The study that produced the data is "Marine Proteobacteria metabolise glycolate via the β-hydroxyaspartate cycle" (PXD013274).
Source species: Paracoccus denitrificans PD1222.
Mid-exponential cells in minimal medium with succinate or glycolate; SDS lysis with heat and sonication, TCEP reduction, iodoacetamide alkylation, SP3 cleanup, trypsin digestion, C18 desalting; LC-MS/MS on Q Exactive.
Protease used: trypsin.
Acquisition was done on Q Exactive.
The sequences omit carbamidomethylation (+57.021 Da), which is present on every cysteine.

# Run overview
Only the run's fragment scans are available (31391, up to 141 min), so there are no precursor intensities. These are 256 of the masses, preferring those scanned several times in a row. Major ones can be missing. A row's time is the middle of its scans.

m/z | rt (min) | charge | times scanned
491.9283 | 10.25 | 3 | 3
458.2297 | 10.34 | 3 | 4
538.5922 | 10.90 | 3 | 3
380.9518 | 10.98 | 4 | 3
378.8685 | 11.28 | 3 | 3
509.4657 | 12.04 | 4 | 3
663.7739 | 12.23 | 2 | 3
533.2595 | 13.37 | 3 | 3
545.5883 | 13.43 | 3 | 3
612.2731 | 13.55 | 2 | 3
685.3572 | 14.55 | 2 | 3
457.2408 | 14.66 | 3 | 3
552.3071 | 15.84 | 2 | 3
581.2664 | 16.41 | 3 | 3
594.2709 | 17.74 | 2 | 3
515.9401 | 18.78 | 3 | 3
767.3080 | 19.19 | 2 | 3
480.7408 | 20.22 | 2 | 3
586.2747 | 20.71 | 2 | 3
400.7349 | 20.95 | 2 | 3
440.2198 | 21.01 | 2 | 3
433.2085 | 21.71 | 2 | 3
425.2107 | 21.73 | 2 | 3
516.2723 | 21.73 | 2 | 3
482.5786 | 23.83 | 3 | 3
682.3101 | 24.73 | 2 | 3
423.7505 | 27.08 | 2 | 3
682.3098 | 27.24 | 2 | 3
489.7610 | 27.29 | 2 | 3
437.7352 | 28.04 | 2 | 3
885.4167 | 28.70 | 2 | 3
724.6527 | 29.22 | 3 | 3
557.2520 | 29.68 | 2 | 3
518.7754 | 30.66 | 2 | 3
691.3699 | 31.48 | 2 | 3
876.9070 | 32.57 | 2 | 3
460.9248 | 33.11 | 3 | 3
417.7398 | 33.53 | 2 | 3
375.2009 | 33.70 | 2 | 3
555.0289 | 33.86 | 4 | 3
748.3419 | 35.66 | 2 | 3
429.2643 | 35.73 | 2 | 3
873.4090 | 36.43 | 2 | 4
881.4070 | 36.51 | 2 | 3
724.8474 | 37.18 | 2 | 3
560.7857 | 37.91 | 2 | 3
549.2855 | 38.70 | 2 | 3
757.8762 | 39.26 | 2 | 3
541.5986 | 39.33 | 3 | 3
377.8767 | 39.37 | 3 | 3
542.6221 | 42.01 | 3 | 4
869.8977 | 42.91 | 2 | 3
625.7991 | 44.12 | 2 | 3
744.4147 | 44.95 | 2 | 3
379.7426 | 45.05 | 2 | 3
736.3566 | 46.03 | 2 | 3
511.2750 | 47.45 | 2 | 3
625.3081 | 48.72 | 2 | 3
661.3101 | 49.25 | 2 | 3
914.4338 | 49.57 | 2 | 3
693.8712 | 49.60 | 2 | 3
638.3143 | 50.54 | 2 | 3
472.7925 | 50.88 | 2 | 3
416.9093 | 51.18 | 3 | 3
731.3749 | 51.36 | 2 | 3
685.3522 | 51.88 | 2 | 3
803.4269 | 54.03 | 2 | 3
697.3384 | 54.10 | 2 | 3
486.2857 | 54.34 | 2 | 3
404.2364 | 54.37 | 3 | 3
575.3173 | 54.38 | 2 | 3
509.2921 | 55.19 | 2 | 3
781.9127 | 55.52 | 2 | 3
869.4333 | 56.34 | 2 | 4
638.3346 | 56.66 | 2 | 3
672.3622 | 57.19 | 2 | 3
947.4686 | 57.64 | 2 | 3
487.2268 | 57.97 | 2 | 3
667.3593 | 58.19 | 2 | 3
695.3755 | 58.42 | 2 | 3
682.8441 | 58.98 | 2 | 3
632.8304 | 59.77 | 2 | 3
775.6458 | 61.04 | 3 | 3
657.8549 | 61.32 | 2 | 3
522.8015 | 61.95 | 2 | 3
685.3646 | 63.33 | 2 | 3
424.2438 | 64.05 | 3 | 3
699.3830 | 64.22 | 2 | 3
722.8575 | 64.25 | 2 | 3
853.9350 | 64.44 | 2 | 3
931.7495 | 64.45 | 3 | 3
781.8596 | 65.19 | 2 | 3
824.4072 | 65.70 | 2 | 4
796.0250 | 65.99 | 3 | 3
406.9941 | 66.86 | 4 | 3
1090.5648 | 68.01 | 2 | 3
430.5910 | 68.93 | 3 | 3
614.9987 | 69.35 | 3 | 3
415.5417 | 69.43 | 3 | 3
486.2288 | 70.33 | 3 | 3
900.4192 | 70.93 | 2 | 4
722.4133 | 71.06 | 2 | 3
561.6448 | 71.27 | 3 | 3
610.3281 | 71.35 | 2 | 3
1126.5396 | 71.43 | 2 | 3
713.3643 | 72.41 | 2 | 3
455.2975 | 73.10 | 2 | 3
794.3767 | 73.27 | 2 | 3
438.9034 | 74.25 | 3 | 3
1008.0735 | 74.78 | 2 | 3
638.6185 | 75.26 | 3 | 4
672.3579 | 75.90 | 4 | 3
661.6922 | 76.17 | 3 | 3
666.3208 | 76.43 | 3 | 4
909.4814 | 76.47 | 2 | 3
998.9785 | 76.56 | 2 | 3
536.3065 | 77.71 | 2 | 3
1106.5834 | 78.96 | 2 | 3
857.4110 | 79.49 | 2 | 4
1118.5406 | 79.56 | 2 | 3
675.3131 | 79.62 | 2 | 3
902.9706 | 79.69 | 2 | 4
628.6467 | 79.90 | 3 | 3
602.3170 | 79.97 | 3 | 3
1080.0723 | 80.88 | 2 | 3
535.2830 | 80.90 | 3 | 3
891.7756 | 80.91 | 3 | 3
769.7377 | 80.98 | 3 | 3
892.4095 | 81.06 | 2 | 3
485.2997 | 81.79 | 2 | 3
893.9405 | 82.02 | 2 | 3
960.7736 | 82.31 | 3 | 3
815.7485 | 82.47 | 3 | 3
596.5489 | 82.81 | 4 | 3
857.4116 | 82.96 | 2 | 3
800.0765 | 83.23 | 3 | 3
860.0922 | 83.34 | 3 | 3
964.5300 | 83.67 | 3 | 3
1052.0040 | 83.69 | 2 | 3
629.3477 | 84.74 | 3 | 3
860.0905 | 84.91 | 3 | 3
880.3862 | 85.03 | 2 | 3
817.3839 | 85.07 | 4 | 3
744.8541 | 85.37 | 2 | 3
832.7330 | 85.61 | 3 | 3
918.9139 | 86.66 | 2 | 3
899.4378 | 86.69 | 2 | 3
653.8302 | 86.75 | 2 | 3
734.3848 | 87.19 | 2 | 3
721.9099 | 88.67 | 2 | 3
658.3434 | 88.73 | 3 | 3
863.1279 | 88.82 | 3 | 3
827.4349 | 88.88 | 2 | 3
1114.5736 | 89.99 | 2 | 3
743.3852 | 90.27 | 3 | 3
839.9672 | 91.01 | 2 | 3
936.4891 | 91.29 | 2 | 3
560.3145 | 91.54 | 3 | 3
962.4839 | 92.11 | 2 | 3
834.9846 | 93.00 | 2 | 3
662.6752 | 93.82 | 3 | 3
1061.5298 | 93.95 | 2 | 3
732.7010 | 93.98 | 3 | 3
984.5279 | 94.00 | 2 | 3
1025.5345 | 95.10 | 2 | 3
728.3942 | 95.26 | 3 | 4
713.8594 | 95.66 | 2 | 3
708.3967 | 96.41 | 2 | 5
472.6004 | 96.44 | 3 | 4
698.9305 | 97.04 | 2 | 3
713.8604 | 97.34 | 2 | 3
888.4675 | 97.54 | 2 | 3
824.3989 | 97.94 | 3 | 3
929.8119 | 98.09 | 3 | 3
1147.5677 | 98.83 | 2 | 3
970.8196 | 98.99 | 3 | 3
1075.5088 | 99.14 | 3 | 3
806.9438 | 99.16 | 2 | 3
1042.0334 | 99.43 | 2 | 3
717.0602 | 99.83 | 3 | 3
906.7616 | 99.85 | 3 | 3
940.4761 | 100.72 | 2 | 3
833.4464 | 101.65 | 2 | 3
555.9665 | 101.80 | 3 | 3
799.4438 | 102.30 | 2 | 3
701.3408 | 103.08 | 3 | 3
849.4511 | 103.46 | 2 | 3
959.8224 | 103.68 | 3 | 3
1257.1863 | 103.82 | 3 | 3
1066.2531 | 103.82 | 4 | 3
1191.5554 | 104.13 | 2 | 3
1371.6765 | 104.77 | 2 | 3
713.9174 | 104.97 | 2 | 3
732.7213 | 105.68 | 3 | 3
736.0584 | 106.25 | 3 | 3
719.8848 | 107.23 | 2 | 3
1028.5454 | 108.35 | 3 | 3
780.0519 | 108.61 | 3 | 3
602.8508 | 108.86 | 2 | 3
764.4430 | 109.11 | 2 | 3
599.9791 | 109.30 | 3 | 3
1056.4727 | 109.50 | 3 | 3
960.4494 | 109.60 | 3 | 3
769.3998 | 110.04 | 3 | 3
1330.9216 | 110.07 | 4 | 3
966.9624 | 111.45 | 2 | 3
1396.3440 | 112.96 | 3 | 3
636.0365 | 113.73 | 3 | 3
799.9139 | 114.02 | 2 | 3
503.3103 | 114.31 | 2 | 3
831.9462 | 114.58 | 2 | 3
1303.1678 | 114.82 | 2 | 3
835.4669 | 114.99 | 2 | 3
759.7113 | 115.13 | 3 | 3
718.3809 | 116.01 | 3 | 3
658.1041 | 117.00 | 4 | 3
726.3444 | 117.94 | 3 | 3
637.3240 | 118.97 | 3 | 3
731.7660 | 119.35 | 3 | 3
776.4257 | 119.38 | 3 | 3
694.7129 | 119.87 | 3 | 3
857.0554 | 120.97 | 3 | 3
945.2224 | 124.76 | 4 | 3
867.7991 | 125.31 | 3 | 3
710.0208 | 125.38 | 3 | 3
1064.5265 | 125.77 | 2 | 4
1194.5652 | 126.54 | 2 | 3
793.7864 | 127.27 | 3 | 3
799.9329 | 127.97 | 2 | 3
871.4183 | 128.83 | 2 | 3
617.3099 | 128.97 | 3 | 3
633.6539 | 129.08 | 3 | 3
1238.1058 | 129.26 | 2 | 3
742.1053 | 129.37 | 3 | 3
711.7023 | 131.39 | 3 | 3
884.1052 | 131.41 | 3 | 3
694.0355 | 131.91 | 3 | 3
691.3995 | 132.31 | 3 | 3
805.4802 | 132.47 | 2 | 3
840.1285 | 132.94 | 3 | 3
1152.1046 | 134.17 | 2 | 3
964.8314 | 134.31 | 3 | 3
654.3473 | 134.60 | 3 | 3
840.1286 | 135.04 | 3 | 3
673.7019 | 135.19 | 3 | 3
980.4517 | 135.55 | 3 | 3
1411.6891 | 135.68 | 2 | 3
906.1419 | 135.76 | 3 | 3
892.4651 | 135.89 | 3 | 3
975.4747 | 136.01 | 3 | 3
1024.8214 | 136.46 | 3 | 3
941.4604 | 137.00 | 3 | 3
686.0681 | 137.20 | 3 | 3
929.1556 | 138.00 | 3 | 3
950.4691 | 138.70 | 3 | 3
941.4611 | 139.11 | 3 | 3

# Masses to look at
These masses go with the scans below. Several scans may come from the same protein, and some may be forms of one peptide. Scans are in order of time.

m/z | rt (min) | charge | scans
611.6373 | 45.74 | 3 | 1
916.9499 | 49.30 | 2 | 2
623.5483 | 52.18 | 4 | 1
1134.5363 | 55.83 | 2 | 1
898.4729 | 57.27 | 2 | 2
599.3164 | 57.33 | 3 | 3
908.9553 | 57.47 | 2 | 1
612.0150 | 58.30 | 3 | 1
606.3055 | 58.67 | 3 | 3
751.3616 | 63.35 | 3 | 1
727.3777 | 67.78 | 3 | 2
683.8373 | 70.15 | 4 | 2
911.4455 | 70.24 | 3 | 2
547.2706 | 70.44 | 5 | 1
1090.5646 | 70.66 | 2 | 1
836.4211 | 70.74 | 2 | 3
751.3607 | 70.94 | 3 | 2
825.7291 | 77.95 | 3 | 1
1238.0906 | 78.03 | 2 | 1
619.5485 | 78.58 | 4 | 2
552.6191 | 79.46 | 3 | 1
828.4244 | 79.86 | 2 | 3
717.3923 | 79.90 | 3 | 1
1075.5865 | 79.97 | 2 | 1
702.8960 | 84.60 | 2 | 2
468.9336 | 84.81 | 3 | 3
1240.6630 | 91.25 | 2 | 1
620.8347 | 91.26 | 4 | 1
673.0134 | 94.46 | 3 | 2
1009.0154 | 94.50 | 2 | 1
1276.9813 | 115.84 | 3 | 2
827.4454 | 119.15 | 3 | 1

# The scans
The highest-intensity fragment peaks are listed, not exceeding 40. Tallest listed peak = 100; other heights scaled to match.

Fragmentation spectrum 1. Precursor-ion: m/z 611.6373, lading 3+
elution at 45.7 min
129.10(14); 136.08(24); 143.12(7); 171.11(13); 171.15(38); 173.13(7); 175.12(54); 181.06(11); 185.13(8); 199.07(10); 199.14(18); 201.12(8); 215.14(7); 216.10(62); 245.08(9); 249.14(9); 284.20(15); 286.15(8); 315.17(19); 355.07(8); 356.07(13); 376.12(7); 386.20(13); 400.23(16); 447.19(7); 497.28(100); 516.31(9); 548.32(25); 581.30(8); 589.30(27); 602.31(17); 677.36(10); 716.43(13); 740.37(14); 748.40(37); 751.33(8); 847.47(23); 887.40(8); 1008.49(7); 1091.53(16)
Best match: SQVALVYGQM(ox)NEPPGAR 99%
Annotated peaks: 497.28 (y5) | 216.10 (b2) | 175.12 (y1) | 136.08 (imm(Y)) | 315.17 (b3) | 400.23 (y4) | 284.20 (int. VAL) | 740.37 (y7) | 386.20 (b4) | 171.11 (int. VA) | 199.07 (b2-NH3) | 249.14 (y5++) | 185.13 (int. AL) | 887.40 (y8) | 286.15 (y3-NH3) | 1008.49 (y10-CH4SO) | 143.12 (int. VA-CO)

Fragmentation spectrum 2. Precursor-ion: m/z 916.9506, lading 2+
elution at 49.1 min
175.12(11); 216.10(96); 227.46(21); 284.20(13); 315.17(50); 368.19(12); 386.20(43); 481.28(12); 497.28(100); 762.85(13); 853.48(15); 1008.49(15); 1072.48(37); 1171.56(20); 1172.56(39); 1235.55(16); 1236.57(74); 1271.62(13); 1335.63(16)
The same neutral mass as scan 1, at another charge, but 3 min later. The peaks in common include that scan's b2, b3, b4, y1 and y5.
Best match: SQVALVYGQM(ox)NEPPGAR 90%
Annotated peaks: 497.28 (y5) | 216.10 (b2) | 315.17 (b3) | 386.20 (b4) | 1072.48 (y10) | 1171.56 (y11-CH4SO) | 1235.55 (y11) | 1008.49 (y10-CH4SO) | 284.20 (int. VAL) | 368.19 (b4-H2O) | 481.28 (b5-H2O) | 175.12 (y1)

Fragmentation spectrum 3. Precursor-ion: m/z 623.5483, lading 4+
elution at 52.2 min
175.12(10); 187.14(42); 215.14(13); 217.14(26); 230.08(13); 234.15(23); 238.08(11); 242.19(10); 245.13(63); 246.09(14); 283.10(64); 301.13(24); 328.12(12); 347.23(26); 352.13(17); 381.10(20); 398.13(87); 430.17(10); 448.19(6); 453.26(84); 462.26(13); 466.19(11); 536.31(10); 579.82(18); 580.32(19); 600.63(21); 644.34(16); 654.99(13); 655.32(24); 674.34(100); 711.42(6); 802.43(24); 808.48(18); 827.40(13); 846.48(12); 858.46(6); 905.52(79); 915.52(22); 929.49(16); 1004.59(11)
Best match: EGNDLYHEM(ox)VESGVIKPDDLSK 99%
Annotated peaks: 674.34 (y6) | 398.13 (b4-H2O) | 283.10 (b3-H2O) | 347.23 (y3) | 802.43 (y7) | 301.13 (int. YH) | 655.32 (y17+++ isotope) | 234.15 (y2) | 915.52 (y8) | 600.63 (y16+++) | 580.32 (y11++ isotope) | 579.82 (y11++) | 644.34 (y12++) | 654.99 (y17+++) | 462.26 (y4) | 230.08 (int. ND) | 328.12 (int. PDD) | 536.31 (y10++) | 430.17 (int. YHE) | 242.19 (int. IK)

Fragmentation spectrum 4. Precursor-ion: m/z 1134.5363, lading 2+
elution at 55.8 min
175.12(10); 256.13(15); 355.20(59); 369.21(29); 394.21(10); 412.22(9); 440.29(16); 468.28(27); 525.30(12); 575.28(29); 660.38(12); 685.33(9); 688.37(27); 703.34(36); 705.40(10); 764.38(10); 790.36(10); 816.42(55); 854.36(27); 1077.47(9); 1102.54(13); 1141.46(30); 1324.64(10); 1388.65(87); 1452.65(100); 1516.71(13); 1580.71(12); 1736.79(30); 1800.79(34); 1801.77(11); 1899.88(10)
Best match: IPSAVGYQPTLATDM(ox)GAM(ox)QER 90%
Annotated peaks: 1452.65 (y13) | 1388.65 (y13-CH4SO) | 355.20 (int. PSAV) | 816.42 (b8) | 1800.79 (y16) | 1736.79 (y16-CH4SO) | 1141.46 (y10) | 575.28 (int. PSAVGY) | 369.21 (b4) | 468.28 (b5) | 854.36 (y7) | 688.37 (b7) | 440.29 (a5) | 256.13 (int. PSA) | 1516.71 (y14-CH4SO) | 1102.54 (p-CH4SO++) | 1580.71 (y14) | 660.38 (a7) | 525.30 (b6) | 1899.88 (y17) | 175.12 (y1) | 1077.47 (y10-CH4SO) | 412.22 (int. PSAVG)

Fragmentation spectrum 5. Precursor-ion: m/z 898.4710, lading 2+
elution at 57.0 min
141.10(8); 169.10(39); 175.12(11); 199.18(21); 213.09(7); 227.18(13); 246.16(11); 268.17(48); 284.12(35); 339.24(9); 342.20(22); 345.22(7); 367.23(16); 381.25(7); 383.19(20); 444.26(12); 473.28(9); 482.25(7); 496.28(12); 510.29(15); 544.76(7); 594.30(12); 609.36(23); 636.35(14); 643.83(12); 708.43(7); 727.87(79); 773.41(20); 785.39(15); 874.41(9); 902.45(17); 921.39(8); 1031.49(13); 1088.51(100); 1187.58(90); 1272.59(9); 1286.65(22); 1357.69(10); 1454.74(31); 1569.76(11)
Best match: ILDPAVVGEEHYQVAR 99%
Annotated peaks: 1088.51 (y9) | 1187.58 (y10) | 727.87 (y13++) | 268.17 (int. PAV) | 169.10 (int. PA) | 284.12 (int. DPA) | 1454.74 (y13) | 609.36 (b6) | 1286.65 (y11) | 342.20 (b3) | 199.18 (a2) | 773.41 (y6) | 383.19 (int. DPAV) | 902.45 (y7) | 367.23 (int. PAVV) | 510.29 (b5) | 785.39 (y14++) | 636.35 (y5) | 1031.49 (y8) | 227.18 (b2) | 594.30 (y10++) | 643.83 (y11++) | 175.12 (y1) | 1569.76 (y14) | 246.16 (y2) | 1357.69 (y12) | 473.28 (y4) | 141.10 (int. PA-CO) | 544.76 (y9++) | 213.09 (int. DP) | 345.22 (y3) | 708.43 (b7)

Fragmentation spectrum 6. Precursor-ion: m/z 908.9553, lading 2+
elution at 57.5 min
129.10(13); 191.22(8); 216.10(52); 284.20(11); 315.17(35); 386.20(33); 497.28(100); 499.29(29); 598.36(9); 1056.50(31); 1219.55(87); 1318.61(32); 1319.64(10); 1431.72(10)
Relative to scan 2, this peptide measures about 15.99 Da lighter. Shared peaks include that scan's b2, b3, b4 and y5. Moved by the same mass: that scan's y10 to 1056.50, y11 to 1219.55.
Best match: SQVALVYGQMNEPPGAR 90%
Annotated peaks: 497.28 (y5) | 1219.55 (y11) | 216.10 (b2) | 315.17 (b3) | 386.20 (b4) | 1318.61 (y12) | 1056.50 (y10) | 499.29 (b5) | 284.20 (int. VAL) | 1431.72 (y13) | 598.36 (b6)

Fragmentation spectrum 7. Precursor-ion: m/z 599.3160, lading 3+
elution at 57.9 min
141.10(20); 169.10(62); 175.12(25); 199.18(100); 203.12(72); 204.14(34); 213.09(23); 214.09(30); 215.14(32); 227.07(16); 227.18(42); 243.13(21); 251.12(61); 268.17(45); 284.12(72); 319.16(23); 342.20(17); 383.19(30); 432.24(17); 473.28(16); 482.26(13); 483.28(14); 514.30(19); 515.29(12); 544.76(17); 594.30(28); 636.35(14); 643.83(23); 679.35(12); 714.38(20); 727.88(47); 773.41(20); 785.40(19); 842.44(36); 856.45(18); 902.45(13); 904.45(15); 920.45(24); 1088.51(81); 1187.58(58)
Same neutral mass as scan 5, in a different charge state. Shared peaks include that scan's y6, y7, y9, y9++, y10, y10++, y11++ and y13++.
Best match: ILDPAVVGEEHYQVAR 99%
Annotated peaks: 199.18 (a2) | 1088.51 (y9) | 284.12 (int. DPA) | 169.10 (int. PA) | 1187.58 (y10) | 727.88 (y13++) | 268.17 (int. PAV) | 227.18 (b2) | 383.19 (int. DPAV) | 594.30 (y10++) | 175.12 (y1) | 213.09 (int. DP) | 643.83 (y11++) | 141.10 (int. PA-CO) | 773.41 (y6) | 544.76 (y9++) | 342.20 (b3) | 473.28 (y4) | 636.35 (y5) | 902.45 (y7) | 679.35 (y12++)

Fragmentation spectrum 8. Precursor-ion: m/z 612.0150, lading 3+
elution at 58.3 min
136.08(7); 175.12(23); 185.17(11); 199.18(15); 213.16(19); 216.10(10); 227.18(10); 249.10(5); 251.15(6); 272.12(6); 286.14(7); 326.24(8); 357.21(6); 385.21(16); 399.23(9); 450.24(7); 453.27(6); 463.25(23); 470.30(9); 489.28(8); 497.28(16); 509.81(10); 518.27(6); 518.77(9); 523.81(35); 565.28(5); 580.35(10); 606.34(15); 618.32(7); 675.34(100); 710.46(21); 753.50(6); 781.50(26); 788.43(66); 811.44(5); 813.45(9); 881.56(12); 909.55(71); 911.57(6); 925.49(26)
Best match: RLVLEVAQHLGENTVR 99%
Annotated peaks: 675.34 (y6) | 909.55 (b8) | 788.43 (y7) | 523.81 (b9++) | 925.49 (y8) | 781.50 (b7) | 463.25 (y8++) | 175.12 (y1) | 710.46 (b6) | 213.16 (int. LV) | 606.34 (p-NH3+++) | 881.56 (a8) | 185.17 (int. LV-CO) | 216.10 (int. NT) | 580.35 (b10++) | 518.77 (y9-NH3++) | 489.28 (y4) | 326.24 (int. LVL) | 618.32 (y5) | 450.24 (int. AQHL) | 251.15 (int. HL) | 518.27 (y9-H2O++) | 753.50 (a7)

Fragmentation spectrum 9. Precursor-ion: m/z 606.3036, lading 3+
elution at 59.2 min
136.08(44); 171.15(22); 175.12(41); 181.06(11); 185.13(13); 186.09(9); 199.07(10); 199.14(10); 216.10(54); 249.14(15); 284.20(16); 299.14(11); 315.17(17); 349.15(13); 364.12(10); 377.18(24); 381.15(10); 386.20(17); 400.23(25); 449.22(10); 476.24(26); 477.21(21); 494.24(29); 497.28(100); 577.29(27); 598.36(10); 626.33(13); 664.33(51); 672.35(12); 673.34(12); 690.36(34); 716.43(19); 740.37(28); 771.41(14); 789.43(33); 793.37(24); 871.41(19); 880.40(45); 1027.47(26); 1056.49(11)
The same neutral mass as scan 6, in a different charge state, but 2 min later. Shared peaks include that scan's b2, b3, b4, b6, y5 and y10.
Best match: SQVALVYGQMNEPPGAR 99%
Annotated peaks: 497.28 (y5) | 216.10 (b2) | 136.08 (imm(Y)) | 175.12 (y1) | 740.37 (y7) | 400.23 (y4) | 871.41 (y8) | 386.20 (b4) | 315.17 (b3) | 284.20 (int. VAL) | 249.14 (y5++) | 626.33 (y6) | 185.13 (int. AL) | 349.15 (int. YGQ) | 1056.49 (y10) | 598.36 (b6) | 199.07 (b2-NH3) | 186.09 (int. GQ)
Likely also present: QHDIPVVFSESTVSDR, charge 3, m/z 605.97; its peaks: 377.18 (y3) | 381.15 (b3) | 494.24 (b4) | 577.29 (y5) | 664.33 (y6) | 690.36 (b6) | 789.43 (b7) | 793.37 (y7) | 880.40 (y8) | 1027.47 (y9)

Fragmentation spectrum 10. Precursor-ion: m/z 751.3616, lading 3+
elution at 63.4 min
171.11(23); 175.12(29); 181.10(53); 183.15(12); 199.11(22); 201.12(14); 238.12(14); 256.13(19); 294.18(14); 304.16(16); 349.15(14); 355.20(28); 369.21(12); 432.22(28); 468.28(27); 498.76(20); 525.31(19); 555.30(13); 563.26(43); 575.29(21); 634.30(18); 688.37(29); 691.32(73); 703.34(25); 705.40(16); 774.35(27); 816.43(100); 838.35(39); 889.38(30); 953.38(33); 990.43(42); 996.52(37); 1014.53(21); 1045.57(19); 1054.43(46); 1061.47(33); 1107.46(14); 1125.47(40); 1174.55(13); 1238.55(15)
Compared with scan 4, this peptide measures about 16.00 Da lighter. Recurring here: scan 4's b4, b5, b6, b7, b8 and y1. Moved by the same mass: scan 4's y7 to 838.35, y10 to 1125.47.
Best match: IPSAVGYQPTLATDM(ox)GAMQER 99%
Annotated peaks: 816.43 (b8) | 691.32 (y6) | 181.10 (int. PT-H2O) | 1054.43 (y9) | 563.26 (y4) | 990.43 (y9-CH4SO) | 1125.47 (y10) | 838.35 (y7) | 996.52 (b10-H2O) | 953.38 (y8) | 1061.47 (y10-CH4SO) | 889.38 (y8-CH4SO) | 175.12 (y1) | 688.37 (b7) | 355.20 (int. PSAV) | 432.22 (y3) | 468.28 (b5) | 774.35 (y14-NH3++) | 171.11 (int. AV) | 199.11 (int. PT) | 1014.53 (b10) | 575.29 (int. PSAVGY) | 256.13 (int. PSA) | 525.31 (b6) | 634.30 (y5) | 304.16 (y2) | 1238.55 (y11) | 238.12 (int. PSA-H2O) | 349.15 (int. GYQ) | 1107.46 (y10-H2O) | 1174.55 (y11-CH4SO) | 183.15 (a2) | 369.21 (b4)

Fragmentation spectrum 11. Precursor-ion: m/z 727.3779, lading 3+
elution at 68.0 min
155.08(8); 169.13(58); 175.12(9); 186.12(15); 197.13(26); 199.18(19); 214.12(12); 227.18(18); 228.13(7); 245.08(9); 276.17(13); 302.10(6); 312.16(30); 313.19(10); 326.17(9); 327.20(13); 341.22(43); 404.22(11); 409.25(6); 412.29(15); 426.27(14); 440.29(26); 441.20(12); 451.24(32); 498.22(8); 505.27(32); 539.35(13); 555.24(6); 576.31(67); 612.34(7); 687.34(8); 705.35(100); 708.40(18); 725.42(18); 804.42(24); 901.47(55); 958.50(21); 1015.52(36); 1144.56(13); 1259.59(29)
Best match: ILNVVGEPVDEGGPVEATQTR 99%
Annotated peaks: 705.35 (y6) | 576.31 (y5) | 169.13 (int. PV-CO) | 901.47 (y8) | 341.22 (b3) | 1015.52 (y10) | 505.27 (y4) | 451.24 (y8++) | 312.16 (int. PVD) | 1259.59 (y12) | 440.29 (b4) | 197.13 (int. PV) | 804.42 (y7) | 958.50 (y9) | 199.18 (a2) | 227.18 (b2) | 708.40 (b7-NH3) | 725.42 (b7) | 412.29 (a4) | 186.12 (int. NV-CO) | 426.27 (int. LNVV) | 539.35 (b5) | 327.20 (int. LNV) | 1144.56 (y11) | 276.17 (y2) | 441.20 (int. EPVD) | 214.12 (int. NV) | 404.22 (y3) | 313.19 (int. NVV) | 326.17 (int. EPV) | 175.12 (y1) | 245.08 (int. DE) | 687.34 (y6-H2O) | 155.08 (int. GP) | 498.22 (int. PVDEG) | 228.13 (int. LN) | 555.24 (int. PVDEGG) | 302.10 (int. DEG)

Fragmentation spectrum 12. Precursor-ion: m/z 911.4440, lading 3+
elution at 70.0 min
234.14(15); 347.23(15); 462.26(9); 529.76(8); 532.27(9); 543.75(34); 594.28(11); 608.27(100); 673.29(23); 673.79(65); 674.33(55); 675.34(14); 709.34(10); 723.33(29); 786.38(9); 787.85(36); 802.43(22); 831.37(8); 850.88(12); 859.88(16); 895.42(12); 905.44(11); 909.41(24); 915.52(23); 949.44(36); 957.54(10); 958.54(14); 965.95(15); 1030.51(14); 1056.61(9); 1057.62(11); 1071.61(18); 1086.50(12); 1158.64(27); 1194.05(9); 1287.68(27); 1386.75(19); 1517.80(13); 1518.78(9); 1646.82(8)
Against scan 3, this peptide measures about 241.15 Da heavier. Shared peaks include that scan's y2, y3, y4, y7 and y8.
Best match: TREGNDLYHEMVESGVIKPDDLSK 99%
Annotated peaks: 608.27 (b10++) | 673.79 (b11++) | 949.44 (b8) | 787.85 (b13++) | 543.75 (b9++) | 723.33 (b12++) | 1287.68 (y12) | 1158.64 (y11) | 909.41 (b16++) | 915.52 (y8) | 673.29 (b6) | 802.43 (y7) | 1386.75 (y13) | 1071.61 (y10) | 859.88 (b15++) | 965.95 (b17++) | 234.14 (y2) | 347.23 (y3) | 1517.80 (y14) | 850.88 (b15-H2O++) | 1086.50 (b9) | 905.44 (p-H2O+++) | 462.26 (y4) | 786.38 (b7) | 1646.82 (y15) | 831.37 (b14++)

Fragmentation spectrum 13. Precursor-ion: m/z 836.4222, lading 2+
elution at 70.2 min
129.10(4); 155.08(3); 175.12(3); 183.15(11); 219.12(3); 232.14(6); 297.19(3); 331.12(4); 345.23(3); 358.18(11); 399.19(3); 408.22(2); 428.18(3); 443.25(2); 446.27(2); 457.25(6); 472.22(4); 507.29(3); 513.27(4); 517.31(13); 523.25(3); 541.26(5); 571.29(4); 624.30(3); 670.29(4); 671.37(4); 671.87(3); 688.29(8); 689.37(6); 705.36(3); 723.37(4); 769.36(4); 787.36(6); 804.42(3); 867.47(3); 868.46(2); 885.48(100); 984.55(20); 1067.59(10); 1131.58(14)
Best match: DTGGPIM(ox)VPVGDATLGR 99%
Annotated peaks: 885.48 (y9) | 984.55 (y10) | 1131.58 (y11) | 517.31 (y5) | 358.18 (int. PIM(ox)) | 1067.59 (y11-CH4SO) | 688.29 (b7) | 232.14 (y2) | 457.25 (int. PIM(ox)V) | 541.26 (b6) | 723.37 (b8-CH4SO) | 670.29 (b7-H2O) | 513.27 (a6) | 769.36 (b8-H2O) | 331.12 (b4) | 175.12 (y1) | 523.25 (b6-H2O) | 428.18 (b5) | 804.42 (p-CH4SO++) | 345.23 (y3) | 624.30 (b7-CH4SO) | 867.47 (y9-H2O) | 155.08 (int. GP) | 868.46 (y9-NH3) | 446.27 (y4) | 443.25 (y9++)

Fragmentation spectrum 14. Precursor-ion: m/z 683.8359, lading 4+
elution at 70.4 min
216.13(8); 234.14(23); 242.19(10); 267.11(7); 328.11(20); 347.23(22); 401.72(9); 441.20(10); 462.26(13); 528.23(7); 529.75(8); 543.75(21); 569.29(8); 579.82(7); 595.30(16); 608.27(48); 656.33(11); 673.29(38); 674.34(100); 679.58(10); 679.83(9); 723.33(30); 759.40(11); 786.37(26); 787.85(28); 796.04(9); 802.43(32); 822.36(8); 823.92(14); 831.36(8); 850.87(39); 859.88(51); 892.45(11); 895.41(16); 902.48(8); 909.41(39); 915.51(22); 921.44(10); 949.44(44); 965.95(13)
Same neutral mass as scan 12, in a different charge state and at about the same time. Shared peaks include that scan's b15++, b16++, b17++, y2, y3, y4, y7 and y8.
Best match: TREGNDLYHEMVESGVIKPDDLSK 99%
Annotated peaks: 674.34 (y6) | 859.88 (b15++) | 608.27 (b10++) | 949.44 (b8) | 850.87 (b15-H2O++) | 909.41 (b16++) | 673.29 (b6) | 802.43 (y7) | 723.33 (b12++) | 787.85 (b13++) | 786.37 (b7) | 234.14 (y2) | 347.23 (y3) | 915.51 (y8) | 543.75 (b9++) | 328.11 (int. PDD) | 595.30 (y16+++) | 823.92 (y15++) | 965.95 (b17++) | 462.26 (y4) | 892.45 (y16++) | 759.40 (y14++) | 656.33 (y6-H2O) | 679.58 (p-NH3++++) | 441.20 (int. PDDL) | 921.44 (a8) | 242.19 (int. IK) | 401.72 (y7++) | 679.83 (p-NH3++++ isotope) | 796.04 (b21+++) | 822.36 (b14-H2O++) | 831.36 (b14++) | 216.13 (y2-H2O) | 267.11 (int. HE) | 528.23 (int. PDDLS) | 579.82 (y11++)

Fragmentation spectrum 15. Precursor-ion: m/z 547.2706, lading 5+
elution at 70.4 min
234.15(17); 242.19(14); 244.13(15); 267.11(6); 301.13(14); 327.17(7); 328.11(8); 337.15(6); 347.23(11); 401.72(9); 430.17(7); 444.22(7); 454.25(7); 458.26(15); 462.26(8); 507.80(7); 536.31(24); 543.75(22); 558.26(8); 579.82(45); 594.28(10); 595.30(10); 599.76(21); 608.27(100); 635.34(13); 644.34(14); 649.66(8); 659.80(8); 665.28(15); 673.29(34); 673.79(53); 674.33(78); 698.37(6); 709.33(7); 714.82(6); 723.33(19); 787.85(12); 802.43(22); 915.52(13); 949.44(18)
Same neutral mass as scan 14, at another charge and at about the same time. Shared peaks include that scan's y3, y4, y6, y7, y7++, y8, y11++ and y16+++.
Best match: TREGNDLYHEMVESGVIKPDDLSK 99%
Annotated peaks: 608.27 (b10++) | 674.33 (y6) | 673.79 (b11++) | 579.82 (y11++) | 673.29 (b6) | 536.31 (y10++) | 543.75 (b9++) | 802.43 (y7) | 599.76 (b10-NH3++) | 723.33 (b12++) | 949.44 (b8) | 234.15 (y2) | 665.28 (b11-NH3++) | 458.26 (y8++) | 244.13 (int. SGV) | 644.34 (y12++) | 301.13 (int. YH) | 242.19 (int. IK) | 915.52 (y8) | 635.34 (y12-H2O++) | 787.85 (b13++) | 347.23 (y3) | 595.30 (y16+++) | 401.72 (y7++) | 462.26 (y4) | 558.26 (b5) | 328.11 (int. PDD) | 649.66 (y17+++) | 507.80 (y9++) | 444.22 (b4) | 430.17 (int. YHE) | 714.82 (b12-NH3++) | 267.11 (int. HE) | 337.15 (b6++)

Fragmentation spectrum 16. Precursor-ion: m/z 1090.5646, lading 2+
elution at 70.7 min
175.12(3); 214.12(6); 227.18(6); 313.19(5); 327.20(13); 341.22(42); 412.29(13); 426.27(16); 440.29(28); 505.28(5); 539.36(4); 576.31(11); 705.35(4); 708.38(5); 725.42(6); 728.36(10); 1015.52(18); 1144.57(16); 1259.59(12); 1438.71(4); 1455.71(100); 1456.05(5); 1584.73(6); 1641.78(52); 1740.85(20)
The same neutral mass as scan 11, at another charge, but 3 min later. The peaks in common include scan 11's b7, y1, y4, y5, y6, y10, y11 and y12.
Best match: ILNVVGEPVDEGGPVEATQTR 99%
Annotated peaks: 1455.71 (y14) | 1641.78 (y16) | 341.22 (b3) | 440.29 (b4) | 1740.85 (y17) | 1015.52 (y10) | 426.27 (int. LNVV) | 1144.57 (y11) | 412.29 (a4) | 327.20 (int. LNV) | 1259.59 (y12) | 576.31 (y5) | 728.36 (y14++) | 227.18 (b2) | 214.12 (int. NV) | 725.42 (b7) | 505.28 (y4) | 313.19 (int. NVV) | 539.36 (b5) | 705.35 (y6) | 175.12 (y1)

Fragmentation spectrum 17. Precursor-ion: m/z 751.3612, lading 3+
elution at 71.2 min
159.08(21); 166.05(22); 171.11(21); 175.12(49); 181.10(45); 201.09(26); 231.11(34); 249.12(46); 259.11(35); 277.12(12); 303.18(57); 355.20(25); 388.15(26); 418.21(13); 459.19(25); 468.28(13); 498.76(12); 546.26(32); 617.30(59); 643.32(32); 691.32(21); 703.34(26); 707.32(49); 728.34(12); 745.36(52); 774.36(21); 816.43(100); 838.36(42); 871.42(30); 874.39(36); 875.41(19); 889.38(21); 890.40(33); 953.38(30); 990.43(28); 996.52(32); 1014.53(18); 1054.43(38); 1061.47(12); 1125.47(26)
The same precursor as scan 10, but 8 min later. A modification may sit on another residue here, which would move the fragments between the two sites. The peaks in common include scan 10's b5, b8, b10, y1, y7, y8, y9 and y10.
Best match: IPSAVGYQPTLATDMGAM(ox)QER 85% or IPSAVGYQPTLATDM(ox)GAMQER 5%
Annotated peaks, taking the likeliest candidate: 816.43 (b8) | 745.36 (p-H2O+++) | 707.32 (y6) | 175.12 (y1) | 838.36 (y7) | 1054.43 (y9) | 643.32 (y6-CH4SO) | 996.52 (b10-H2O) | 953.38 (y8) | 990.43 (y9-CH4SO) | 1125.47 (y10) | 355.20 (int. PSAV) | 889.38 (y8-CH4SO) | 774.36 (y7-CH4SO) | 1014.53 (b10) | 468.28 (b5) | 1061.47 (y10-CH4SO)

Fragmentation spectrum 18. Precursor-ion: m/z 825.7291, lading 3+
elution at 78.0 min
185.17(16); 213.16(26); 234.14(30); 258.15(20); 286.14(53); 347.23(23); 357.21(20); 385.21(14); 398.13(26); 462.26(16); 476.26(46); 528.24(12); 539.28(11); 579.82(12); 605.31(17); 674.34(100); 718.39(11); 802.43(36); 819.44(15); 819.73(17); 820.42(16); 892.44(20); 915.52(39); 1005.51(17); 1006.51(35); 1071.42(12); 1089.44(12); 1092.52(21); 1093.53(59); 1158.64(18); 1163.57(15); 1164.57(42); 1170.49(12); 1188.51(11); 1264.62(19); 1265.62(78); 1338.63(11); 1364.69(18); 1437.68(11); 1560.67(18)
Against scan 3, the neutral mass is about 16.00 Da lighter. The peaks in common include that scan's y2, y3, y4, y6, y7, y8 and y11++.
Best match: EGNDLYHEMVESGVIKPDDLSK 90%
Annotated peaks: 674.34 (y6) | 1164.57 (y21-H2O++) | 915.52 (y8) | 802.43 (y7) | 234.14 (y2) | 213.16 (int. VI) | 398.13 (b4-H2O) | 347.23 (y3) | 357.21 (int. SGVI) | 892.44 (y16++) | 1560.67 (b14) | 1158.64 (y11) | 819.73 (p-H2O+++) | 185.17 (int. VI-CO) | 462.26 (y4) | 1089.44 (b9) | 1071.42 (b9-H2O) | 1170.49 (b10-H2O) | 579.82 (y11++) | 1188.51 (b10)

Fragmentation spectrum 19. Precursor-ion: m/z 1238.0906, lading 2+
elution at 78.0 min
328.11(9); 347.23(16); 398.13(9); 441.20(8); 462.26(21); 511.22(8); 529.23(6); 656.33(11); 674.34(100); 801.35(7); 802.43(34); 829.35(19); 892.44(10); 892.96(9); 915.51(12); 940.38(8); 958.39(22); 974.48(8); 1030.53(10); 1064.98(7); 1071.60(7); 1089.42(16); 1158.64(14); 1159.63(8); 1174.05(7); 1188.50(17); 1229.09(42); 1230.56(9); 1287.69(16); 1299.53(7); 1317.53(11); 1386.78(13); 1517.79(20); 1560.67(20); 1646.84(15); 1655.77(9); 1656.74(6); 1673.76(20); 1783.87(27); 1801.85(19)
Same neutral mass as scan 18, at another charge and at about the same time. The peaks in common include that scan's b14, y3, y4, y6, y7, y8, y11 and y16++.
Best match: EGNDLYHEMVESGVIKPDDLSK 99%
Annotated peaks: 674.34 (y6) | 1229.09 (p-H2O++) | 802.43 (y7) | 1783.87 (y16) | 958.39 (b8) | 462.26 (y4) | 1673.76 (b15) | 1517.79 (y14) | 1560.67 (b14) | 1801.85 (b16) | 829.35 (b7) | 1188.50 (b10) | 347.23 (y3) | 1089.42 (b9) | 1287.69 (y12) | 1646.84 (y15) | 1158.64 (y11) | 915.51 (y8) | 656.33 (y6-H2O) | 1317.53 (b11) | 892.44 (y16++) | 1030.53 (y18++) | 1655.77 (b15-H2O) | 398.13 (b4-H2O) | 328.11 (int. PDD) | 940.38 (b8-H2O) | 511.22 (b5-H2O) | 441.20 (int. PDDL) | 1064.98 (b19++) | 801.35 (a7) | 1299.53 (b11-H2O) | 1071.60 (y10) | 529.23 (b5) | 1656.74 (b15-NH3)

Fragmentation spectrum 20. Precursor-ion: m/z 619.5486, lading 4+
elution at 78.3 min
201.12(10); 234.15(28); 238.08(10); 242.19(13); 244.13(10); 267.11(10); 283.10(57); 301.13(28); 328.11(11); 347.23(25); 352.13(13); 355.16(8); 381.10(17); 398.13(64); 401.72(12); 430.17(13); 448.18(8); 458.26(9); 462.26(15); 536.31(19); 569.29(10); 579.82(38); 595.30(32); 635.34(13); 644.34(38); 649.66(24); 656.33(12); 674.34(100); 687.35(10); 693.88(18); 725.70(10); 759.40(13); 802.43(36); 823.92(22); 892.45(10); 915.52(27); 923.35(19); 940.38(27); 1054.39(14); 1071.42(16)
The same neutral mass as scan 18, at another charge and at about the same time. The peaks in common include scan 18's y2, y3, y4, y6, y7, y8, y11++ and y16++.
Best match: EGNDLYHEMVESGVIKPDDLSK 99%
Annotated peaks: 674.34 (y6) | 398.13 (b4-H2O) | 283.10 (b3-H2O) | 644.34 (y12++) | 579.82 (y11++) | 802.43 (y7) | 595.30 (y16+++) | 234.15 (y2) | 301.13 (int. YH) | 940.38 (b8-H2O) | 915.52 (y8) | 347.23 (y3) | 649.66 (y17+++) | 823.92 (y15++) | 536.31 (y10++) | 693.88 (y13++) | 1071.42 (b9-H2O) | 462.26 (y4) | 242.19 (int. IK) | 759.40 (y14++) | 635.34 (y12-H2O++) | 430.17 (int. YHE) | 656.33 (y6-H2O) | 401.72 (y7++) | 328.11 (int. PDD) | 201.12 (int. LS) | 267.11 (int. HE) | 892.45 (y16++) | 687.35 (y18+++) | 725.70 (y19+++) | 244.13 (int. SGV) | 458.26 (y8++)

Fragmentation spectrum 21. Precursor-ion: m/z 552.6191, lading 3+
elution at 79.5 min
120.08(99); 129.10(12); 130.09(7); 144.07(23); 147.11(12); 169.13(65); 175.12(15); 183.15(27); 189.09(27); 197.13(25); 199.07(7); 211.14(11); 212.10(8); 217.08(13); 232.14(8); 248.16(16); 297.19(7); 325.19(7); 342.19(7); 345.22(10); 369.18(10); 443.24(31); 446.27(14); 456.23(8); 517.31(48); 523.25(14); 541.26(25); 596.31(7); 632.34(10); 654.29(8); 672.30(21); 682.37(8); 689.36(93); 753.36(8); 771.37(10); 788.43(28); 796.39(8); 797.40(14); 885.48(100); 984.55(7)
Relative to scan 13, this peptide measures about 15.99 Da lighter. Shared peaks include scan 13's y1, y2, y3, y4, y5, y9, y9++ and y10. Shifted by that mass: that scan's b7 to 672.30.
Best match: DTGGPIMVPVGDATLGR 99%
Annotated peaks: 885.48 (y9) | 689.36 (y7) | 169.13 (int. VP-CO) | 517.31 (y5) | 443.24 (y9++) | 788.43 (y8) | 189.09 (a2) | 183.15 (int. PI-CO) | 197.13 (int. VP) | 541.26 (b6) | 672.30 (b7) | 175.12 (y1) | 446.27 (y4) | 523.25 (b6-H2O) | 217.08 (b2) | 211.14 (int. PI) | 771.37 (b8) | 632.34 (y6) | 369.18 (int. PVGD) | 345.22 (y3) | 654.29 (b7-H2O) | 212.10 (int. GGP) | 232.14 (y2) | 753.36 (b8-H2O) | 342.19 (int. PIM) | 325.19 (int. GGPI) | 199.07 (b2-H2O) | 984.55 (y10)

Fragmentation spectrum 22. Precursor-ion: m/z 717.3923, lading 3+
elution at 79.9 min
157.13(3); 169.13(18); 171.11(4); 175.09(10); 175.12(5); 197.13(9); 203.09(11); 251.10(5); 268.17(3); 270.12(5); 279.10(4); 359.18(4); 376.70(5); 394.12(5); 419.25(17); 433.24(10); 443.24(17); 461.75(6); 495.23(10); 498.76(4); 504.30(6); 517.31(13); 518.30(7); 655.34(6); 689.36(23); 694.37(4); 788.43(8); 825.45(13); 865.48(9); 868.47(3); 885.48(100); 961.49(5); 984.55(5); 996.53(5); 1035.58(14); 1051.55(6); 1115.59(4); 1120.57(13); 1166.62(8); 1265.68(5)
Compared with scan 21, this peptide measures about 494.32 Da heavier. Shared peaks include that scan's y1, y5, y7, y8, y9, y9++ and y10. Shifted by that mass: that scan's b6 to 1035.58 (b11 here), b7 to 1166.62 (b12 here), b8 to 1265.68 (b13 here).
Best match: GLPVKDTGGPIMVPVGDATLGR 99%
Annotated peaks: 885.48 (y9) | 689.36 (y7) | 169.13 (int. PV-CO) | 443.24 (y9++) | 1035.58 (b11) | 517.31 (y5) | 825.45 (b9) | 197.13 (int. PV) | 788.43 (y8) | 1166.62 (b12) | 518.30 (b11++) | 461.75 (b10++) | 984.55 (y10) | 175.12 (y1) | 1265.68 (b13) | 1115.59 (y11) | 171.11 (b2) | 268.17 (b3)

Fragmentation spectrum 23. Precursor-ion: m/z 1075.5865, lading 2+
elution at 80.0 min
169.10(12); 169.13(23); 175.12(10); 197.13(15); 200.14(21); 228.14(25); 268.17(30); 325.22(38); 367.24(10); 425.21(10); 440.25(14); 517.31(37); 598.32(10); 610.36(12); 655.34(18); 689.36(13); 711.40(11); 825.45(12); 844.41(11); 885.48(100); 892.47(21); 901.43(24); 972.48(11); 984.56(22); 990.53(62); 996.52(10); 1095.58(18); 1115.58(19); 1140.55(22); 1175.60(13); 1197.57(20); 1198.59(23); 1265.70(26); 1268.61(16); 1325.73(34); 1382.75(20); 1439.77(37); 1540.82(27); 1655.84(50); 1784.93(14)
The same neutral mass as scan 22, at another charge and at about the same time. The peaks in common include that scan's b9, b13, y1, y5, y7, y9, y10 and y11.
Best match: GLPVKDTGGPIMVPVGDATLGR 99%
Annotated peaks: 885.48 (y9) | 990.53 (y20++) | 1655.84 (y17) | 325.22 (int. PVK) | 517.31 (y5) | 1439.77 (y15) | 1325.73 (y13) | 268.17 (b3) | 1540.82 (y16) | 1265.70 (b13) | 169.13 (int. PV-CO) | 984.56 (y10) | 892.47 (y18++) | 1382.75 (y14) | 1115.58 (y11) | 197.13 (int. PV) | 440.25 (int. PVKD) | 689.36 (y7) | 610.36 (b6) | 825.45 (b9) | 711.40 (b7) | 175.12 (y1) | 598.32 (int. PVKDTG) | 367.24 (b4)

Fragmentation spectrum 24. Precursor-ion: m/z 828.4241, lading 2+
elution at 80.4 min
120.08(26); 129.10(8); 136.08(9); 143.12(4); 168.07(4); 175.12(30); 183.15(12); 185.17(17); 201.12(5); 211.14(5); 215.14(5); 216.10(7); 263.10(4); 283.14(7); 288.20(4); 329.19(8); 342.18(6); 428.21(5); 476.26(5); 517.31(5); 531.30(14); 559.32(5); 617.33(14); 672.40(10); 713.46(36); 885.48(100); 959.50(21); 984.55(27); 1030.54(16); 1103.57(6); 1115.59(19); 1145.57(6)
The same neutral mass as scan 21, at another charge. Shared peaks include scan 21's y1, y5, y9 and y10.
Best match: DTGGPIMVPVGDATLGR 90%
Annotated peaks: 885.48 (y9) | 175.12 (y1) | 984.55 (y10) | 1115.59 (y11) | 183.15 (int. PI-CO) | 216.10 (int. TGG) | 342.18 (int. PIM) | 211.14 (int. PI) | 517.31 (y5) | 215.14 (int. TL)

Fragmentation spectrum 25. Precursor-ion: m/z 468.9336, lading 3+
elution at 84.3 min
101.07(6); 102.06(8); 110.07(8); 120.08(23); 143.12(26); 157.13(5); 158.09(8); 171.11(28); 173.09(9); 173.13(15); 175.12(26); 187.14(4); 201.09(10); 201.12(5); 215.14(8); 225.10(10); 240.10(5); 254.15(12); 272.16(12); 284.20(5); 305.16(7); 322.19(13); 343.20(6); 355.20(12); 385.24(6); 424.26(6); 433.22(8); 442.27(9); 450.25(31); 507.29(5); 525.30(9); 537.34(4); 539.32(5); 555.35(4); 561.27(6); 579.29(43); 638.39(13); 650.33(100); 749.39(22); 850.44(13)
Best match: VALTGLTVAEQFR 99%
Annotated peaks: 650.33 (y5) | 579.29 (y4) | 450.25 (y3) | 171.11 (b2) | 143.12 (a2) | 175.12 (y1) | 120.08 (imm(F)) | 749.39 (y6) | 173.13 (int. TV-CO) | 638.39 (b7-H2O) | 322.19 (y2) | 850.44 (y7) | 254.15 (int. LTG-H2O) | 272.16 (int. LTG) | 201.09 (int. AE) | 442.27 (b5) | 173.09 (int. AE-CO) | 215.14 (int. LT) | 158.09 (y1-NH3) | 433.22 (y3-NH3) | 102.06 (imm(E)) | 305.16 (y2-NH3) | 385.24 (b4) | 101.07 (imm(Q)) | 424.26 (b5-H2O) | 343.20 (int. ALTG) | 561.27 (y4-H2O) | 201.12 (int. TV) | 284.20 (b3) | 537.34 (b6-H2O) | 187.14 (int. LT-CO) | 555.35 (b6)

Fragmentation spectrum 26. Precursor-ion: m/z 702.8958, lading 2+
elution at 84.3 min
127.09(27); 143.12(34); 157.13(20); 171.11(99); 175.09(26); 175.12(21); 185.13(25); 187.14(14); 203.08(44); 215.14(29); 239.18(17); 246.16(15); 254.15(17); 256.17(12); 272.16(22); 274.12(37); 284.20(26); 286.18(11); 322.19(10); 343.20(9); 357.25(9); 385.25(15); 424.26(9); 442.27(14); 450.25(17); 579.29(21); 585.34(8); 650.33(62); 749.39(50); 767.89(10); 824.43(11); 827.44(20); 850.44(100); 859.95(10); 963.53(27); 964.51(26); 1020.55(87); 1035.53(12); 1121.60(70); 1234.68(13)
The same neutral mass as scan 25, in a different charge state and at about the same time. The peaks in common include scan 25's b5, y1, y2, y3, y4, y5, y6 and y7.
Best match: VALTGLTVAEQFR 99%
Annotated peaks: 850.44 (y7) | 171.11 (b2) | 1020.55 (y9) | 1121.60 (y10) | 650.33 (y5) | 749.39 (y6) | 143.12 (a2) | 215.14 (int. LT) | 963.53 (y8) | 284.20 (b3) | 185.13 (int. AL) | 272.16 (int. LTG) | 579.29 (y4) | 175.12 (y1) | 157.13 (int. AL-CO) | 450.25 (y3) | 254.15 (int. LTG-H2O) | 385.25 (b4) | 187.14 (int. LT-CO) | 442.27 (b5) | 1234.68 (y11) | 286.18 (int. ALT) | 322.19 (y2) | 357.25 (a4) | 343.20 (int. ALTG) | 424.26 (b5-H2O)

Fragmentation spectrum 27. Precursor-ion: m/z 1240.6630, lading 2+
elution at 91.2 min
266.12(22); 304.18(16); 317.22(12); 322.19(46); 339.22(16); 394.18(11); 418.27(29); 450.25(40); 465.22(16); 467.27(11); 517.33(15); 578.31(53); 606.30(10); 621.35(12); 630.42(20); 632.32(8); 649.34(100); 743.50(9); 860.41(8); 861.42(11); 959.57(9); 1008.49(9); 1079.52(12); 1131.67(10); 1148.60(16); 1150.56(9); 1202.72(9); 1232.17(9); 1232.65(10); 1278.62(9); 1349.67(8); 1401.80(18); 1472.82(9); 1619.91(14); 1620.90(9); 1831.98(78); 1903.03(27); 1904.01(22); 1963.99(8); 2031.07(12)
Best match: AIHQQAPDFAAQATASEILVTGIK 99%
Annotated peaks: 649.34 (b6) | 1831.98 (y18) | 578.31 (b5) | 322.19 (b3) | 450.25 (b4) | 418.27 (y4) | 1903.03 (y19) | 266.12 (int. HQ) | 630.42 (y6) | 1401.80 (y14) | 304.18 (b3-H2O) | 1148.60 (y22++) | 465.22 (int. HQQA) | 517.33 (y5) | 1619.91 (y16) | 1079.52 (b10) | 621.35 (a6) | 317.22 (y3) | 2031.07 (y20) | 394.18 (int. HQQ) | 861.42 (b8) | 1131.67 (y11) | 1008.49 (b9) | 1150.56 (b11) | 959.57 (y9) | 743.50 (y7) | 1278.62 (b12) | 1472.82 (y15) | 860.41 (b17-H2O++) | 1349.67 (b13) | 1963.99 (b19) | 632.32 (b6-NH3)

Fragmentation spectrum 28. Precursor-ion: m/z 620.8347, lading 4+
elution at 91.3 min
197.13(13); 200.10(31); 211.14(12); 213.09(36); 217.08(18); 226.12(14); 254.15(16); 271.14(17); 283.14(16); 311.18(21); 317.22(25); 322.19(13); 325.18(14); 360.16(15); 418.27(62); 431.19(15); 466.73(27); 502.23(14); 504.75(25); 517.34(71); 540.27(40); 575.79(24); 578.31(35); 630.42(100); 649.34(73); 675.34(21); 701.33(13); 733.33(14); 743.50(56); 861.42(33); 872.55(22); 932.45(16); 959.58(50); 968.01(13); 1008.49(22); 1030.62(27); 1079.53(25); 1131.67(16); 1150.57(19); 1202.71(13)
The same neutral mass as scan 27, at another charge and at about the same time. Recurring here: scan 27's b11, y3, y4, y5, y6, y7, y9 and y11.
Best match: AIHQQAPDFAAQATASEILVTGIK 99%
Annotated peaks: 630.42 (y6) | 649.34 (b6) | 517.34 (y5) | 418.27 (y4) | 743.50 (y7) | 959.58 (y9) | 540.27 (b10++) | 213.09 (int. PD) | 578.31 (b5) | 861.42 (b8) | 200.10 (int. QA) | 1030.62 (y10) | 317.22 (y3) | 1079.53 (b10) | 504.75 (b9++) | 575.79 (b11++) | 872.55 (y8) | 1008.49 (b9) | 675.34 (b13++) | 1150.57 (b11) | 217.08 (int. SE) | 271.14 (int. AAQ) | 1131.67 (y11) | 360.16 (int. PDF) | 431.19 (int. APDF) | 502.23 (int. PDFAA) | 1202.71 (y12) | 322.19 (b3)

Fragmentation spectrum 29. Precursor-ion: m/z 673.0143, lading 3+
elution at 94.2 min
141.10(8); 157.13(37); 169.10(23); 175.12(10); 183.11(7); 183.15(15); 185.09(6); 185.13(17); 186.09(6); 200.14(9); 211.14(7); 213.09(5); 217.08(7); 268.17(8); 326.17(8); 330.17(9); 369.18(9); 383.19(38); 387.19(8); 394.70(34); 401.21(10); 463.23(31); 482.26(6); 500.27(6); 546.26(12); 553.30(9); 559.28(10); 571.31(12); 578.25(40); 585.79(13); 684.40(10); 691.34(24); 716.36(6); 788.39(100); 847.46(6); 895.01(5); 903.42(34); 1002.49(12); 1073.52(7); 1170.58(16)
Best match: AISELGIYPAVDPLDSNSR 99%
Annotated peaks: 788.39 (y7) | 578.25 (y5) | 383.19 (b4-H2O) | 157.13 (a2) | 394.70 (y7++) | 903.42 (y8) | 463.23 (y4) | 691.34 (y6) | 169.10 (int. PA) | 185.13 (b2) | 1170.58 (y11) | 183.15 (int. PL-CO) | 585.79 (y11++) | 571.31 (b6) | 1002.49 (y9) | 401.21 (b4) | 175.12 (y1) | 684.40 (b7) | 330.17 (int. ISE) | 553.30 (b6-H2O) | 268.17 (int. PAV) | 387.19 (int. SELG) | 141.10 (int. PA-CO) | 326.17 (int. DPL) | 217.08 (int. SE) | 211.14 (int. PL) | 1073.52 (y10) | 847.46 (b8) | 185.09 (int. DP-CO) | 213.09 (int. DP)

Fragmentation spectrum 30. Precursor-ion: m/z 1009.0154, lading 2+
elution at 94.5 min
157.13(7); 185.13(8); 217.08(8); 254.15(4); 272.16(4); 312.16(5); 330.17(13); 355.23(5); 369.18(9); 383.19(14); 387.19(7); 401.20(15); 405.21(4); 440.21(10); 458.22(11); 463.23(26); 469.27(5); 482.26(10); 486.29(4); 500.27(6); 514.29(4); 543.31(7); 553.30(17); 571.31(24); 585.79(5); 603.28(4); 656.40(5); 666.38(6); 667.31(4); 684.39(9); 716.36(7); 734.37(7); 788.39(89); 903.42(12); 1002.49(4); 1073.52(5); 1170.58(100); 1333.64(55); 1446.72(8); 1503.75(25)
Same neutral mass as scan 29, at another charge and at about the same time. The peaks in common include scan 29's b7, y4, y7, y8, y9, y10, y11 and y11++.
Best match: AISELGIYPAVDPLDSNSR 99%
Annotated peaks: 1170.58 (y11) | 788.39 (y7) | 1333.64 (y12) | 463.23 (y4) | 1503.75 (y14) | 571.31 (b6) | 553.30 (b6-H2O) | 401.20 (b4) | 383.19 (b4-H2O) | 330.17 (int. ISE) | 903.42 (y8) | 684.39 (b7) | 185.13 (b2) | 217.08 (int. SE) | 1446.72 (y13) | 387.19 (int. SELG) | 543.31 (a6) | 157.13 (a2) | 666.38 (b7-H2O) | 1073.52 (y10) | 585.79 (y11++) | 312.16 (int. VDP) | 656.40 (a7) | 1002.49 (y9) | 272.16 (b3) | 254.15 (b3-H2O) | 514.29 (b5) | 486.29 (a5)

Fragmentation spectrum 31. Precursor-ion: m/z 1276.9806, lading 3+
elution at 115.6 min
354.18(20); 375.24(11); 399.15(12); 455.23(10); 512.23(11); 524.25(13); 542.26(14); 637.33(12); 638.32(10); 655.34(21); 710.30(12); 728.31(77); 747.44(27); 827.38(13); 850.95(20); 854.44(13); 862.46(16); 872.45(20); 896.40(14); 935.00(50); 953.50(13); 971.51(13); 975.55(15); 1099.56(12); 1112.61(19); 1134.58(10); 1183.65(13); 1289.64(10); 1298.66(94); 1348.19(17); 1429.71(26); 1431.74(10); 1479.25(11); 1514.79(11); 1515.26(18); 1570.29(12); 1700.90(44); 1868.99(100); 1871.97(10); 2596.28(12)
Best match: NGSITSIQAVYVPADDLTDPAPATTFAHLDATTVLSR 90%
Annotated peaks: 1868.99 (y18) | 1298.66 (y25++) | 935.00 (y18++) | 1700.90 (y16) | 747.44 (y7) | 1429.71 (y27++) | 655.34 (b7-H2O) | 872.45 (b9) | 354.18 (b4-H2O) | 850.95 (y16++) | 1112.61 (y10) | 1348.19 (y26++) | 862.46 (y8) | 975.55 (y9) | 542.26 (b6-H2O) | 1183.65 (y11) | 854.44 (b9-H2O) | 953.50 (b10-H2O) | 971.51 (b10) | 399.15 (int. PADD) | 2596.28 (y25) | 1570.29 (y30-NH3++) | 1099.56 (y21++) | 1514.79 (y29++) | 512.23 (int. PADDL) | 375.24 (y3) | 1479.25 (y28++) | 455.23 (b5-H2O) | 1431.74 (y13) | 1134.58 (b11) | 1289.64 (y25-H2O++)

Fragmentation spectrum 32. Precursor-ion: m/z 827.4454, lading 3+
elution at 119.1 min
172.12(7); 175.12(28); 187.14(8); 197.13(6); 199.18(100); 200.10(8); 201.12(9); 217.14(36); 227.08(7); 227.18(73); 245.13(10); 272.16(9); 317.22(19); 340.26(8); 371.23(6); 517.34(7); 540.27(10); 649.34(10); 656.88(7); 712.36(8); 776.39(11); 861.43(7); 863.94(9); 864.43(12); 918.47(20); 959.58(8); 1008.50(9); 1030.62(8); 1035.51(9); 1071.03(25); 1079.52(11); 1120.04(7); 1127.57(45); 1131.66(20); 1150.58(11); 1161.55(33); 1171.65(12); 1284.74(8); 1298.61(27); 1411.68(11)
The same neutral mass as scan 27, in a different charge state, but 28 min later. Recurring here: that scan's b8, b9, b10, b11, y3, y5, y9 and y11.
Best match: AIHQQAPDFAAQATASEILVTGIK 90%
Annotated peaks: 1131.66 (y11) | 317.22 (y3) | 1079.52 (b10) | 1150.58 (b11) | 649.34 (b6) | 540.27 (b10++) | 1008.50 (b9) | 201.12 (y4-NH3++) | 1030.62 (y10) | 959.58 (y9) | 656.88 (y13-H2O++) | 517.34 (y5) | 861.43 (b8)
Likely also present: IILANEVTTLLHGADAAASAEATAR, charge 3, m/z 827.11; its peaks: 175.12 (y1) | 227.18 (b2) | 340.26 (b3) | 776.39 (y8) | 918.47 (y10) | 1161.55 (y13) | 1298.61 (y14)

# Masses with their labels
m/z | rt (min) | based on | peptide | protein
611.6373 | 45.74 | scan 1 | SQVALVYGQM(ox)NEPPGAR | atpD
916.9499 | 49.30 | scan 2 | SQVALVYGQM(ox)NEPPGAR | atpD
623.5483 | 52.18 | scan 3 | EGNDLYHEM(ox)VESGVIKPDDLSK | atpD
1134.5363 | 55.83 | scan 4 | IPSAVGYQPTLATDM(ox)GAM(ox)QER | atpD
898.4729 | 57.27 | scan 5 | ILDPAVVGEEHYQVAR | atpD
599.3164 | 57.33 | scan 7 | ILDPAVVGEEHYQVAR | atpD
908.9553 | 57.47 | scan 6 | SQVALVYGQMNEPPGAR | atpD
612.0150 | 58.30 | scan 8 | RLVLEVAQHLGENTVR | atpD
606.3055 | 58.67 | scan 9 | SQVALVYGQMNEPPGAR | atpD
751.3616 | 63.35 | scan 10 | IPSAVGYQPTLATDM(ox)GAMQER | atpD
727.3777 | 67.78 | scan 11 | ILNVVGEPVDEGGPVEATQTR | atpD
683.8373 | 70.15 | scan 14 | TREGNDLYHEMVESGVIKPDDLSK | atpD
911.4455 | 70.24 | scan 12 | TREGNDLYHEMVESGVIKPDDLSK | atpD
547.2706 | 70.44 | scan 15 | TREGNDLYHEMVESGVIKPDDLSK | atpD
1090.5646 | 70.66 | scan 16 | ILNVVGEPVDEGGPVEATQTR | atpD
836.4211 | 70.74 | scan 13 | DTGGPIM(ox)VPVGDATLGR | atpD
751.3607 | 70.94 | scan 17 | IPSAVGYQPTLATDMGAM(ox)QER (site uncertain) | atpD
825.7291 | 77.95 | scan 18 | EGNDLYHEMVESGVIKPDDLSK | atpD
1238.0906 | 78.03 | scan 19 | EGNDLYHEMVESGVIKPDDLSK | atpD
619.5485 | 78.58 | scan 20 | EGNDLYHEMVESGVIKPDDLSK | atpD
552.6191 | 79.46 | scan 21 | DTGGPIMVPVGDATLGR | atpD
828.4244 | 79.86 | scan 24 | DTGGPIMVPVGDATLGR | atpD
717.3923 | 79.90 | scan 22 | GLPVKDTGGPIMVPVGDATLGR | atpD
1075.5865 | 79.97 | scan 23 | GLPVKDTGGPIMVPVGDATLGR | atpD
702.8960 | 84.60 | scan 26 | VALTGLTVAEQFR | atpD
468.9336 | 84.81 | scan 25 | VALTGLTVAEQFR | atpD
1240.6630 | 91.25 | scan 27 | AIHQQAPDFAAQATASEILVTGIK | atpD
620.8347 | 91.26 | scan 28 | AIHQQAPDFAAQATASEILVTGIK | atpD
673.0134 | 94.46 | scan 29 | AISELGIYPAVDPLDSNSR | atpD
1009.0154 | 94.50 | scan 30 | AISELGIYPAVDPLDSNSR | atpD
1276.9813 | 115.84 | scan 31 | NGSITSIQAVYVPADDLTDPAPATTFAHLDATTVLSR | atpD
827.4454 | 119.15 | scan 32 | AIHQQAPDFAAQATASEILVTGIK | atpD

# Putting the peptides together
- Scans 1, 2, 3, 4, 5, 6, 7, 8, 9, 10, 11, 12, 13, 14, 15, 16, 17, 18, 19, 20, 21, 22, 23, 24, 25, 26, 27, 28, 29, 30, 31 and 32: 13 peptides of ATP synthase subunit beta (atpD, A1B8P0). These scans cover residues 39-54, 67-133, 185-225, 228-240, 271-291 and 297-368 of its 474 residues.